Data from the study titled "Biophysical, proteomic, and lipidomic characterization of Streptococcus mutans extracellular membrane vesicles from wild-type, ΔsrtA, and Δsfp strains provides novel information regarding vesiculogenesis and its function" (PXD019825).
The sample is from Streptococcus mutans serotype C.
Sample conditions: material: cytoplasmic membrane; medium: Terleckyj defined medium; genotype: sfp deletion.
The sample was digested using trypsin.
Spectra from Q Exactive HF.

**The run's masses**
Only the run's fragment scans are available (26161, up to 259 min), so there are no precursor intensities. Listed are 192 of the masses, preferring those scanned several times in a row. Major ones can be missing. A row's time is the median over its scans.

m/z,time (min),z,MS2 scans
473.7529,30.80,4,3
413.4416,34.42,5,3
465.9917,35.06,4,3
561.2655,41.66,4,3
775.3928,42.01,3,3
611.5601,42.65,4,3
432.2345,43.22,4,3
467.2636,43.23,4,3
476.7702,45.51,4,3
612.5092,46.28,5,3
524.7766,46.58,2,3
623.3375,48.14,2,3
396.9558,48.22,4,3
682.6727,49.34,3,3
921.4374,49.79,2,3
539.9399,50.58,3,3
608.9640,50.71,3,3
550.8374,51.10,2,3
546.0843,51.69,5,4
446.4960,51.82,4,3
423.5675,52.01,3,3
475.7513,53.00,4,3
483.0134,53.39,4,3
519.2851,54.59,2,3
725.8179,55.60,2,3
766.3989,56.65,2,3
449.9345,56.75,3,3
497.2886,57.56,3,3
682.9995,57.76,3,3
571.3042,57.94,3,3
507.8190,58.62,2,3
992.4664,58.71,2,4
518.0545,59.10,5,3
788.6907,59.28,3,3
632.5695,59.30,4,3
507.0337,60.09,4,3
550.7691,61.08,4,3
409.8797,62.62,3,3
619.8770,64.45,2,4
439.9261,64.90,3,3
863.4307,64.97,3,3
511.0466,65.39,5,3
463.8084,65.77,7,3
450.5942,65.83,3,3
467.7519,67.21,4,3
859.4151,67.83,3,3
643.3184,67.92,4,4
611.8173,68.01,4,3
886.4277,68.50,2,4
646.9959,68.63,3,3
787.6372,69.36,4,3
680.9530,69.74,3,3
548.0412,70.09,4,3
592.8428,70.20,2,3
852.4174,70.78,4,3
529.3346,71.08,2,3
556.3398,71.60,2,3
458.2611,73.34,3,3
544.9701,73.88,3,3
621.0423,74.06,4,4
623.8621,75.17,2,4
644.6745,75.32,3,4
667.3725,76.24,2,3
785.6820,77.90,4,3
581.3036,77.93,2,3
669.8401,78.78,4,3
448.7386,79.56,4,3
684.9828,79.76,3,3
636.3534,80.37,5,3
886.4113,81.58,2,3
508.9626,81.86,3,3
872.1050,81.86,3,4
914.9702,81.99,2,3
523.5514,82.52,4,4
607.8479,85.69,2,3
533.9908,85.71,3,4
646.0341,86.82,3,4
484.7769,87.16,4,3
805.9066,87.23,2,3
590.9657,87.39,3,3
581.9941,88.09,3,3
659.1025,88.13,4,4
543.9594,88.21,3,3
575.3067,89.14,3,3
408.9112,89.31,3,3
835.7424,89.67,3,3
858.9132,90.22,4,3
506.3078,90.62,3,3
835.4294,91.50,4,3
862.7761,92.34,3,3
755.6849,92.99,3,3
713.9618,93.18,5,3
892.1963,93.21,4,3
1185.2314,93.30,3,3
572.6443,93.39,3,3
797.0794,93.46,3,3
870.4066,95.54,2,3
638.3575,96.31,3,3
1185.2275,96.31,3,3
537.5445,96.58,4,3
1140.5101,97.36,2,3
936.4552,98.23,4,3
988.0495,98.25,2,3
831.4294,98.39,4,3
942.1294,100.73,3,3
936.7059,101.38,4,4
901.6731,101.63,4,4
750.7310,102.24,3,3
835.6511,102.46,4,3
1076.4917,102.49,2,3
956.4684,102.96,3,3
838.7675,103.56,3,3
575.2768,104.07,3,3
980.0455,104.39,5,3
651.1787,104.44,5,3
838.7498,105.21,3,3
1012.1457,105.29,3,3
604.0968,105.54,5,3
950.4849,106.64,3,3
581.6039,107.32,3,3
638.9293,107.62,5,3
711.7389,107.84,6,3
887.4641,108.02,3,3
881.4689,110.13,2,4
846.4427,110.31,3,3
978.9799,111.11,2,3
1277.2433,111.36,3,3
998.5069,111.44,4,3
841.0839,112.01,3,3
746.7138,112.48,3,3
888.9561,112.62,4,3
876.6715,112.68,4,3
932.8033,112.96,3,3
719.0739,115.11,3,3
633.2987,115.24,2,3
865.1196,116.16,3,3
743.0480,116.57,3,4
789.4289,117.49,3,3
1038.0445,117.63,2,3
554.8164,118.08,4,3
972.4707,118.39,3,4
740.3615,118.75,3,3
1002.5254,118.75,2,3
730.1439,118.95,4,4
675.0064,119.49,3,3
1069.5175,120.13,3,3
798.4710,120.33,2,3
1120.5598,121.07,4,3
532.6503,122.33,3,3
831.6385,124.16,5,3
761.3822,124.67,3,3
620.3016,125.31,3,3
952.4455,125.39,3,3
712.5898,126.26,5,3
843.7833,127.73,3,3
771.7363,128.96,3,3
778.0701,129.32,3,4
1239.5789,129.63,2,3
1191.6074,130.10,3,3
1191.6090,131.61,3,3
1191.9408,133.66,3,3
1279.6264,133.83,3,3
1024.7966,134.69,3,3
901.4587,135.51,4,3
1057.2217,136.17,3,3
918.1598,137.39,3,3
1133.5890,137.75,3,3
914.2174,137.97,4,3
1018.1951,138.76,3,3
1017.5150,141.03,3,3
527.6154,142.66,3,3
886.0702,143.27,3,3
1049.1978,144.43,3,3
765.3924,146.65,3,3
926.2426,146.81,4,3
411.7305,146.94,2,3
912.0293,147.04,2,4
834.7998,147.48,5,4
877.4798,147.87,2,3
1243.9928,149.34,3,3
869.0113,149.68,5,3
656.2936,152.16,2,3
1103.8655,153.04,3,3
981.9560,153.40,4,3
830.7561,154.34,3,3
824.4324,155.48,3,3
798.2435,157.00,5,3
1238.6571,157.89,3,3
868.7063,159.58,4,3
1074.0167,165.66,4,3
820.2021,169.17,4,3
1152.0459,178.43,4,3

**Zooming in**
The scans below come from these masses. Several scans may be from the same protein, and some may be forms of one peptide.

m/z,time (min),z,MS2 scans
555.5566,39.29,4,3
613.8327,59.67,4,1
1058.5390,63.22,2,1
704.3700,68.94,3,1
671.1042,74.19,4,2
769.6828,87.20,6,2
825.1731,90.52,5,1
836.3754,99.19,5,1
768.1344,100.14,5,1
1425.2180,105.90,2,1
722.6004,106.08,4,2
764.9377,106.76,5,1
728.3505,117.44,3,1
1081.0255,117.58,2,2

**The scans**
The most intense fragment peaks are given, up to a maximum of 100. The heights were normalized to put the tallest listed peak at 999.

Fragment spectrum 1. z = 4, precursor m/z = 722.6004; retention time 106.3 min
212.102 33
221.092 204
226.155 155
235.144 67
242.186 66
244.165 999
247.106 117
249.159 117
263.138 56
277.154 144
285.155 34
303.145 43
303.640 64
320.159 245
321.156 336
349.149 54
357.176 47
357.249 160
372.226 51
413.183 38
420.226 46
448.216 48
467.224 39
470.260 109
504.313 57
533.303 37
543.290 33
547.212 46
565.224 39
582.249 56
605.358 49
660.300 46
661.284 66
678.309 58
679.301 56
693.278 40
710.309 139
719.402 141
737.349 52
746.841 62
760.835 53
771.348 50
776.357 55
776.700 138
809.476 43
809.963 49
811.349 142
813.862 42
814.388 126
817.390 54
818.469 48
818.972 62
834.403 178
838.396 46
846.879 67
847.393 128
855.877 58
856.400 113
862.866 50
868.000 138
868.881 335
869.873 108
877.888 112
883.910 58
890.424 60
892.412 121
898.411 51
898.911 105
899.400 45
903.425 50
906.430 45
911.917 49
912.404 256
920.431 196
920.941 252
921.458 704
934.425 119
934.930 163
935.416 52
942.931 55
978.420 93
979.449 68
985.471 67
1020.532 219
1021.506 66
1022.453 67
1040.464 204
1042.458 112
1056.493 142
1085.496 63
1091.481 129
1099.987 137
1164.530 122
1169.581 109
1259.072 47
Annotated peaks: nothing assigned
Top candidate: no reliable match

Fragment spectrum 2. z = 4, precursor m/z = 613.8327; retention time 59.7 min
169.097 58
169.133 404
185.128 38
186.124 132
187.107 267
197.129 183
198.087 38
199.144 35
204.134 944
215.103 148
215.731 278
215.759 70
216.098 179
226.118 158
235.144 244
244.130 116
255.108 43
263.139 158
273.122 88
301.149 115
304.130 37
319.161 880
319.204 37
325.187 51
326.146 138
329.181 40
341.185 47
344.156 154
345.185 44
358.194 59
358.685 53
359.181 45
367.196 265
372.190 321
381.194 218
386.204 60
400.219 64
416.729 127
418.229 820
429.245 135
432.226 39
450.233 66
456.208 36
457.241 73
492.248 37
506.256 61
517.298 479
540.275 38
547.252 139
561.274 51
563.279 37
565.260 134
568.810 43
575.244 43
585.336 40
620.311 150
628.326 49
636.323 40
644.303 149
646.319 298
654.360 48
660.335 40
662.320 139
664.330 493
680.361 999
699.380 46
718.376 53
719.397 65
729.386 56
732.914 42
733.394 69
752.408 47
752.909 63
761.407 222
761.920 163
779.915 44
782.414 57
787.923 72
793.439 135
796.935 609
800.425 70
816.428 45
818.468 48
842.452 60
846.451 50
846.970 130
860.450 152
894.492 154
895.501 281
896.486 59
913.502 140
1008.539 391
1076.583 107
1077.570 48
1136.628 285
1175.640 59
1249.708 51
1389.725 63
Annotated peaks:
169.133: PV-CO internal
186.124: y2-H2O
187.107: a2
197.129: PV internal
198.087: SQ-H2O internal
199.144: VV internal
204.134: y2
215.103: b2
216.098: SQ internal
235.144: YV-CO internal
244.130: DK internal
263.139: YV internal
301.149: y3-H2O
319.161: y3
325.187: b3-H2O
329.181: SQI internal
344.156: AGSQ internal
372.190: b7-H2O++
381.194: b7++
386.204: GSQI internal
400.219: y4-H2O
418.229: y4
450.233: KYGT internal
457.241: b9-H2O++
492.248: NTLY internal
506.256: b4
517.298: y5
540.275: PVAGSQ internal
563.279: b5
646.319: b6-H2O
664.330: b6
680.361: y6
732.914: y13++
752.408: y14-H2O++
752.909: y14-NH3++
761.407: y14++
779.915: b15++
787.923: y15-H2O++
793.439: y7
796.935: y15++
860.450: b8
894.492: y8
1008.539: y9
1136.628: y10
1249.708: y11
Top candidate: VDKYGTPVAGSQIKNTLYVVDGK - confident
From: Glucosyltransferase-SI (gtfC, P13470)

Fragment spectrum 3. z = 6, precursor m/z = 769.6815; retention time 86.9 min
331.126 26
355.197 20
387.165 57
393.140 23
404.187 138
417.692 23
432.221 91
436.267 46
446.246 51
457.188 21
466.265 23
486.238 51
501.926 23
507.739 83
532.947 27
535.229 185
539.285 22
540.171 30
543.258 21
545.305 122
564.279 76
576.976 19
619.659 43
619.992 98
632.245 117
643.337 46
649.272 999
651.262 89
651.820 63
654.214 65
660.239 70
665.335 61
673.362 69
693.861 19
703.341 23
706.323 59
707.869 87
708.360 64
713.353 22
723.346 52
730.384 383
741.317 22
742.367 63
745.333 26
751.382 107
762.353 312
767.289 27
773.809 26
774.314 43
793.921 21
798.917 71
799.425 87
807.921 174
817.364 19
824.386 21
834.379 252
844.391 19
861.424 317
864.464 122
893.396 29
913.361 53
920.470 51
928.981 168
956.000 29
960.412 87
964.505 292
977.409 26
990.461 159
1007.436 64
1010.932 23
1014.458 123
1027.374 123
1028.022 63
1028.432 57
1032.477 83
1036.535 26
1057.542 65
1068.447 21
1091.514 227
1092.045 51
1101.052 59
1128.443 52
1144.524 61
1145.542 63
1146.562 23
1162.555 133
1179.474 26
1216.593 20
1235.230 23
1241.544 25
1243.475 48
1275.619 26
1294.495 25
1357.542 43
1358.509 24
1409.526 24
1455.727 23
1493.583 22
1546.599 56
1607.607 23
Annotated peaks:
331.126: NDT internal
387.165: y3-NH3
393.140: YND internal
404.187: y3
436.267: b4
535.229: y4
619.659: b17+++
632.245: y5-NH3
643.337: b18+++
649.272: y5
665.335: b6
707.869: b13++
741.317: PYLHDD internal
742.367: b14-H2O++
745.333: y6-NH3
751.382: b14++
762.353: y6
773.809: y13++
774.314: y13++ isotope
798.917: b15-H2O++
799.425: b15-H2O++ isotope
807.921: b15++
864.464: b8
893.396: y7
920.470: b17-NH3++
928.981: b17++
956.000: b18-NH3++
960.412: y16++
964.505: b18++
1007.436: y8
1010.932: y17++
1057.542: b19++
1068.447: y18++
1092.045: b20-H2O++
1101.052: b20++
1145.542: b30+++
1146.562: b11-H2O
1179.474: y10
1294.495: y11
1409.526: y12
1546.599: y13
Top candidate: GIHKNDKAANDHLSILEAWSYNDTPYLHDDGDNMINMDNR - probable
From: Glucosyltransferase-SI (gtfC, P13470)

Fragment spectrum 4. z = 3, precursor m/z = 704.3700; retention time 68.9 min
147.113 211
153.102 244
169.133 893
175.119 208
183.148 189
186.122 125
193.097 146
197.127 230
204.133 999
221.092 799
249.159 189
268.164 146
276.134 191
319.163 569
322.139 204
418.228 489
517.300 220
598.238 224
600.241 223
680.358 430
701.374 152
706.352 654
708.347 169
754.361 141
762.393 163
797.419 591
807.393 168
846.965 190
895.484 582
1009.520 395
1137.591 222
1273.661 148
Relative to scan 2, this peptide measures about 341.21 Da lighter. Recurring here: that scan's y2, y3, y4, y5 and y6.
Annotated peaks:
147.113: y1
169.133: PV-CO internal
186.122: y2-H2O
193.097: a2
197.127: PV internal
204.133: y2
221.092: b2
268.164: PVA internal
319.163: y3
322.139: b3
418.228: y4
517.300: y5
680.358: y6
797.419: y15++
846.965: y16++
895.484: y17++
1009.520: y9
Top candidate: YGTPVAGSQIKN(+0.98)TLYVVDGK - confident
From: Glucosyltransferase-SI (gtfC, P13470)

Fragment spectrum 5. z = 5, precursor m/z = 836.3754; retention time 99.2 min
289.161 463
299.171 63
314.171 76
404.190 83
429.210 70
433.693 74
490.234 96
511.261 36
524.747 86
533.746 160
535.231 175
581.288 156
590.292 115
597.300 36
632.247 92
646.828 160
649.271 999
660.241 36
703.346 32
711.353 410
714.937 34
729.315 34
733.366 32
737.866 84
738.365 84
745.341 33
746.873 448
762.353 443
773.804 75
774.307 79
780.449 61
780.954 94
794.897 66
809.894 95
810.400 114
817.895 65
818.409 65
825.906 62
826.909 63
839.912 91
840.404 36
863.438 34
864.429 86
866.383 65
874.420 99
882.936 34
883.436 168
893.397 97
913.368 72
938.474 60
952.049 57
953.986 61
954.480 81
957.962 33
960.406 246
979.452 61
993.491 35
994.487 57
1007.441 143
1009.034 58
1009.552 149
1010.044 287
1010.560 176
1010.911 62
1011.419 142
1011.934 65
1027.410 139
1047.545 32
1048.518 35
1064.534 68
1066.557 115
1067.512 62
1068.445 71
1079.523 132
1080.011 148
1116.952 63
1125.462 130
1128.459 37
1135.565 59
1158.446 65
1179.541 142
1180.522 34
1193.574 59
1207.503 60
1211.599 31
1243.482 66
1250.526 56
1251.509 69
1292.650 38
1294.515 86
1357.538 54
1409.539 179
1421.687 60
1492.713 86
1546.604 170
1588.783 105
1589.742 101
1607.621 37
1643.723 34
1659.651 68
Against scan 3, the neutral mass is about 435.20 Da lighter. Recurring here: that scan's y7, y8, y11, y12, y13, y13++, y16++ and y18++. Moved by the same mass, divided by the ion's charge: that scan's b20++ to 883.436 (b16++ here).
Annotated peaks:
289.161: y2
314.171: LEA internal
404.190: y3
429.210: b4
433.693: b8++
490.234: b9++
524.747: b10-H2O++
533.746: b10++
535.231: y4
581.288: b11-H2O++
590.292: b11++
632.247: y5-NH3
646.828: b12++
649.271: y5
711.353: b13++
729.315: b7
737.866: b14-H2O++
738.365: b14-NH3++
745.341: y6-NH3
746.873: b14++
762.353: y6
773.804: y13++
774.307: y13++ isotope
839.912: b15++
866.383: b8
874.420: b16-H2O++
883.436: b16++
893.397: y7
960.406: y16++
979.452: b9
1007.441: y8
1068.445: y18++
1116.952: y19-NH3++
1125.462: y19++
1250.526: y21++
1292.650: b12
1294.515: y11
1409.539: y12
1421.687: b13
1546.604: y13
Top candidate: NDKAANDHLSILEAWSYNDTPYLHDDGDNMINMDNR - probable
From: Glucosyltransferase-SI (gtfC, P13470)

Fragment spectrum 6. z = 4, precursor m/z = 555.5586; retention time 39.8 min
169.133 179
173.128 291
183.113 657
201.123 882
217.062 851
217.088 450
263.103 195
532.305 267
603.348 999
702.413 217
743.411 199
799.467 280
Annotated peaks:
201.123: a2
532.305: y5
603.348: y6
702.413: y7
799.467: y8
Top candidate: EVVTATRVDKYGTPVAGSQIK - possible
From: Glucosyltransferase-SI (gtfC, P13470), if the peptide is right

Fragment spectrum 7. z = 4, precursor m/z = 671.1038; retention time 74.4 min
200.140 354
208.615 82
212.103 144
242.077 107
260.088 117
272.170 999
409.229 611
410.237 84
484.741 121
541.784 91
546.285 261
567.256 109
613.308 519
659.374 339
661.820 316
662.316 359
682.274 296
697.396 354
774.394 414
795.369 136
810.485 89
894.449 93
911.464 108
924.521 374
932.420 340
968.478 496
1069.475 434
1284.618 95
Annotated peaks:
200.140: a2
697.396: b6
810.485: b7
894.449: y7
924.521: b8
Top candidate: NIIRAEINPNVVGYSFTM(+15.99)EEIKK - possible
From: Glucosyltransferase-SI (gtfC, P13470), if the peptide is right

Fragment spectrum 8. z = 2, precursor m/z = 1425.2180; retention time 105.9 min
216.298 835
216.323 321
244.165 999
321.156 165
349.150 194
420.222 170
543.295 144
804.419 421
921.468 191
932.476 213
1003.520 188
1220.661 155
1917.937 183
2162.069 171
Annotated peaks:
244.165: y2
321.156: a4
349.150: b4
543.295: b6-H2O
804.419: b8
921.468: y8
932.476: b9
1003.520: b10
1220.661: y11
1917.937: y17
Top candidate: GAGYVLKDQATNTYFSLVSDNTFLPK - probable
From: Glucosyltransferase-SI (gtfC, P13470)

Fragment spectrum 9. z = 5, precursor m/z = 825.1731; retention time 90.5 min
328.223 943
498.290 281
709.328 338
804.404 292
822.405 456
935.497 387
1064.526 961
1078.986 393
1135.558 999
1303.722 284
Annotated peaks:
709.328: b7
804.404: b8-H2O
822.405: b8
935.497: b9
1064.526: b10
1135.558: b11
Top candidate: AANDHLSILEAWSYNDTPYLHDDGDNM(+15.99)INM(+15.99)DNRLR - possible
From: Glucosyltransferase-SI (gtfC, P13470), if the peptide is right

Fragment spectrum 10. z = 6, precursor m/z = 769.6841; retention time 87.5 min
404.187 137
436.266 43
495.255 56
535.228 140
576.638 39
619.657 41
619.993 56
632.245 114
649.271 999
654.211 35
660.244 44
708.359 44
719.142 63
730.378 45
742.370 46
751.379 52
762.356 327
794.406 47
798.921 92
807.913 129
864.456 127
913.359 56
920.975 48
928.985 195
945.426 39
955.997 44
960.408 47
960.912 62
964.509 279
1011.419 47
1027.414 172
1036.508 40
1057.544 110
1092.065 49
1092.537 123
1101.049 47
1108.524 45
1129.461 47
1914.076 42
Same precursor as scan 3. Shared peaks include that scan's b18++, b19++, b20++, y3, y4, y5, y6 and y16++.
Annotated peaks:
404.187: y3
436.266: b4
535.228: y4
576.638: b16+++
619.657: b17+++
619.993: b17+++ isotope
632.245: y5-NH3
649.271: y5
742.370: b14-H2O++
751.379: b14++
762.356: y6
798.921: b15-H2O++
807.913: b15++
864.456: b8
928.985: b17++
955.997: b18-NH3++
960.408: y16++
960.912: y16++ isotope
964.509: b18++
1057.544: b19++
1092.065: b20-H2O++
1092.537: b20-NH3++
1101.049: b20++
Top candidate: GIHKNDKAANDHLSILEAWSYNDTPYLHDDGDNMINMDNR - probable
From: Glucosyltransferase-SI (gtfC, P13470)

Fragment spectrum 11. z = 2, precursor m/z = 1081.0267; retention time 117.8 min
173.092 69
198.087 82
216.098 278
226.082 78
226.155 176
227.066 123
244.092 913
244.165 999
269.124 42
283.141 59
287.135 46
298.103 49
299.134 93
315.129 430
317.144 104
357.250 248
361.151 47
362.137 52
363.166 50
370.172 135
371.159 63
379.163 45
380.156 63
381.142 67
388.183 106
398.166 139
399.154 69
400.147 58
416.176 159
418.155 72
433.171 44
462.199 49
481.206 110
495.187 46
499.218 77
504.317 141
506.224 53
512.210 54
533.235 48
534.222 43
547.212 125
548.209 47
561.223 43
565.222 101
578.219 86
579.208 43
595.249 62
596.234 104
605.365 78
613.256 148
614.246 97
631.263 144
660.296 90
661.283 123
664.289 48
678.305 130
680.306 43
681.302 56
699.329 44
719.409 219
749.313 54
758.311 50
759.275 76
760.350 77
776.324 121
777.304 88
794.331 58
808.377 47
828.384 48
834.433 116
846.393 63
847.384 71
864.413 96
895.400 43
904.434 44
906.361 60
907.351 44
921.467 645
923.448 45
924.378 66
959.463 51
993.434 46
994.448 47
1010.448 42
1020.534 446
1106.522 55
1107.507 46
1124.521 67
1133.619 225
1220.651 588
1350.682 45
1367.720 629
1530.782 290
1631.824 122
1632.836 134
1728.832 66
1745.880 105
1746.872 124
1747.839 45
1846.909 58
Relative to scan 8, the neutral mass is about 688.38 Da lighter. The peaks in common include scan 8's y2, y8 and y11. Shifted by that mass: that scan's b9 to 244.092 (b2 here), b10 to 315.129 (b3 here).
Annotated peaks:
173.092: AT internal
216.098: a2
226.082: b2-H2O
226.155: y2-H2O
227.066: b2-NH3
244.092: b2
244.165: y2
287.135: a3
298.103: b3-NH3
299.134: TNT-H2O internal
315.129: b3
317.144: TNT internal
357.250: y3
361.151: NTY-H2O internal
363.166: NTF internal
379.163: NTY internal
388.183: a4
398.166: b4-H2O
399.154: b4-NH3
416.176: b4
418.155: SDNT internal
499.218: TYFS internal
504.317: y4
512.210: b5-H2O
605.365: y5
613.256: b6-H2O
614.246: b6-NH3
631.263: b6
719.409: y6
776.324: b7-H2O
777.304: b7-NH3
794.331: b7
834.433: y7
904.434: y8-NH3
921.467: y8
924.378: b8-NH3
1020.534: y9
1133.619: y10
1220.651: y11
1350.682: y12-NH3
1367.720: y12
1530.782: y13
1631.824: y14
1632.836: y14 isotope
1728.832: y15-NH3
1745.880: y15
1746.872: y15 isotope
1846.909: y16
Top candidate: DQATNTYFSLVSDNTFLPK - confident
From: Glucosyltransferase-SI (gtfC, P13470)

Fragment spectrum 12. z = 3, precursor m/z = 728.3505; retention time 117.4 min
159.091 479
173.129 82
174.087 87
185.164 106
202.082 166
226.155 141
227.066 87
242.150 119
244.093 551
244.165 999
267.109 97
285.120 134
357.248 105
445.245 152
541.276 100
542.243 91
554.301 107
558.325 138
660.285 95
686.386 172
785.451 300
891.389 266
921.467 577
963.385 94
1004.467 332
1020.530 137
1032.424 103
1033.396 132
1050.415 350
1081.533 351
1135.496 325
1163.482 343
Annotated peaks:
226.155: y2-H2O
244.165: y2
357.248: y3
921.467: y8
963.385: b8
1020.530: y9
1033.396: b9-NH3
1050.415: b9
1135.496: a10
1163.482: b10
Top candidate: DQATNTYFSLVSDNTFLPK + a sodium ion in place of a proton (+21.982 Da) (site open) - possible
From: Glucosyltransferase-SI (gtfC, P13470), if the peptide is right

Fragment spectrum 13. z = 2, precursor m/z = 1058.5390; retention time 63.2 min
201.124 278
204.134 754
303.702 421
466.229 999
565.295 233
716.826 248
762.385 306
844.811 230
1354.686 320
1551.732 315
Annotated peaks:
201.124: b2
204.134: y2
466.229: y4
565.295: y5
762.385: b7
1354.686: y14
Top candidate: SLVNPNHGTSSSVTGLVFDGK - probable
From: Glucosyltransferase-SI (gtfC, P13470)

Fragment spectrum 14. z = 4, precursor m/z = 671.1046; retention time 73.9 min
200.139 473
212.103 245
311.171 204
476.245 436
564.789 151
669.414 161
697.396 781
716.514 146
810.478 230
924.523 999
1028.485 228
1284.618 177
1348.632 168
Annotated peaks:
200.139: a2
212.103: NP internal
311.171: PNV internal
564.789: y9++
697.396: b6
810.478: b7
924.523: b8
1348.632: y11
Top candidate: NIIRAEINPNVVGYSFTM(+15.99)EEIKK - possible
From: Glucosyltransferase-SI (gtfC, P13470), if the peptide is right

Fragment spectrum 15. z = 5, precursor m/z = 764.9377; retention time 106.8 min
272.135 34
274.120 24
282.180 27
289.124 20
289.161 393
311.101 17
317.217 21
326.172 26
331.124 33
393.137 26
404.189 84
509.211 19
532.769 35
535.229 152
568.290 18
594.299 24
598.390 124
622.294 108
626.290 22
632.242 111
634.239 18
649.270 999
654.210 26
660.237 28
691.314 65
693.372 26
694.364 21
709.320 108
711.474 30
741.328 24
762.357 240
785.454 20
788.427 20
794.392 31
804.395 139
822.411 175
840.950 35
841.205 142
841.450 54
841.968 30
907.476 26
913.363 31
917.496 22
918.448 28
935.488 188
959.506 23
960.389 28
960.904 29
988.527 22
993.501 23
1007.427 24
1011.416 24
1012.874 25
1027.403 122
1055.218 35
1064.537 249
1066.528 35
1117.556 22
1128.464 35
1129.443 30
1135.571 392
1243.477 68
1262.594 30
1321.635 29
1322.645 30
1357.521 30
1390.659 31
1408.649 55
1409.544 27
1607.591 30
Against scan 5, the neutral mass is about 357.19 Da lighter. Shared peaks include that scan's y2, y3, y4, y5, y6, y8, y12 and y16++. Moved by the same mass, divided by the ion's charge: that scan's b13++ to 532.769 (b10++ here), b14++ to 568.290 (b11++ here).
Annotated peaks:
272.135: y2-NH3
274.120: WS internal
289.161: y2
331.124: NDT internal
393.137: YND internal
404.189: y3
509.211: b5
532.769: b10++
535.229: y4
568.290: b11++
594.299: a6
622.294: b6
626.290: PYLHD internal
632.242: y5-NH3
649.270: y5
691.314: b7-H2O
709.320: b7
762.357: y6
804.395: b8-H2O
822.411: b8
917.496: b9-H2O
935.488: b9
960.389: y16++
1007.427: y8
1064.537: b10
1117.556: b11-H2O
1135.571: b11
1321.635: b12
1322.645: b12 isotope
1390.659: b13-H2O
1409.544: y12
Top candidate: AANDHLSILEAWSYNDTPYLHDDGDNMINMDNR - confident
From: Glucosyltransferase-SI (gtfC, P13470)

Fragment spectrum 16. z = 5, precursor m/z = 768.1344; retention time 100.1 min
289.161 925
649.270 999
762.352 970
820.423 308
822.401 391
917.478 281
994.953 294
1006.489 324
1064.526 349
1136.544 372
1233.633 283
Relative to scan 15, this peptide measures about 15.98 Da heavier. The peaks in common include that scan's b8, b10, y2, y5 and y6.
Annotated peaks:
289.161: y2
649.270: y5
762.352: y6
822.401: b8
917.478: b9-H2O
1064.526: b10
Top candidate: AANDHLSILEAWSYNDTPYLHDDGDNM(+15.99)INMDNR - possible
From: Glucosyltransferase-SI (gtfC, P13470), if the peptide is right

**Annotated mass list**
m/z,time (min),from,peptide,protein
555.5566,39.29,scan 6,EVVTATRVDKYGTPVAGSQIK (uncertain),"gtfC, if the peptide is right"
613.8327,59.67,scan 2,VDKYGTPVAGSQIKNTLYVVDGK,gtfC
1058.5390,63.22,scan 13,SLVNPNHGTSSSVTGLVFDGK,gtfC
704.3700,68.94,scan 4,YGTPVAGSQIKN(+0.98)TLYVVDGK,gtfC
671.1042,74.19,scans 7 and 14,NIIRAEINPNVVGYSFTM(+15.99)EEIKK (uncertain),"gtfC, if the peptide is right"
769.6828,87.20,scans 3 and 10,GIHKNDKAANDHLSILEAWSYNDTPYLHDDGDNMINMDNR,gtfC
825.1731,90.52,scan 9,AANDHLSILEAWSYNDTPYLHDDGDNM(+15.99)INM(+15.99)DNRLR (uncertain),"gtfC, if the peptide is right"
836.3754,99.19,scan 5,NDKAANDHLSILEAWSYNDTPYLHDDGDNMINMDNR,gtfC
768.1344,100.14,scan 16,AANDHLSILEAWSYNDTPYLHDDGDNM(+15.99)INMDNR (uncertain),"gtfC, if the peptide is right"
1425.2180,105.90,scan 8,GAGYVLKDQATNTYFSLVSDNTFLPK,gtfC
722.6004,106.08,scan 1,no label,-
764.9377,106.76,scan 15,AANDHLSILEAWSYNDTPYLHDDGDNMINMDNR,gtfC
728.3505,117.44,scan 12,DQATNTYFSLVSDNTFLPK + a sodium ion in place of a proton (+21.982 Da) (site open) (only a guess),"gtfC, if the peptide is right"
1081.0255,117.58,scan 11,DQATNTYFSLVSDNTFLPK,gtfC

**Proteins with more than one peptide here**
- Scans 2, 3, 4, 5, 8, 10, 11, 13 and 15: 8 peptides of Glucosyltransferase-SI (gtfC, P13470). These scans cover residues 499-538, 975-997 and 1057-1103 of its 1455 residues. Scans 6, 7, 9, 12, 14 and 16 may belong here too.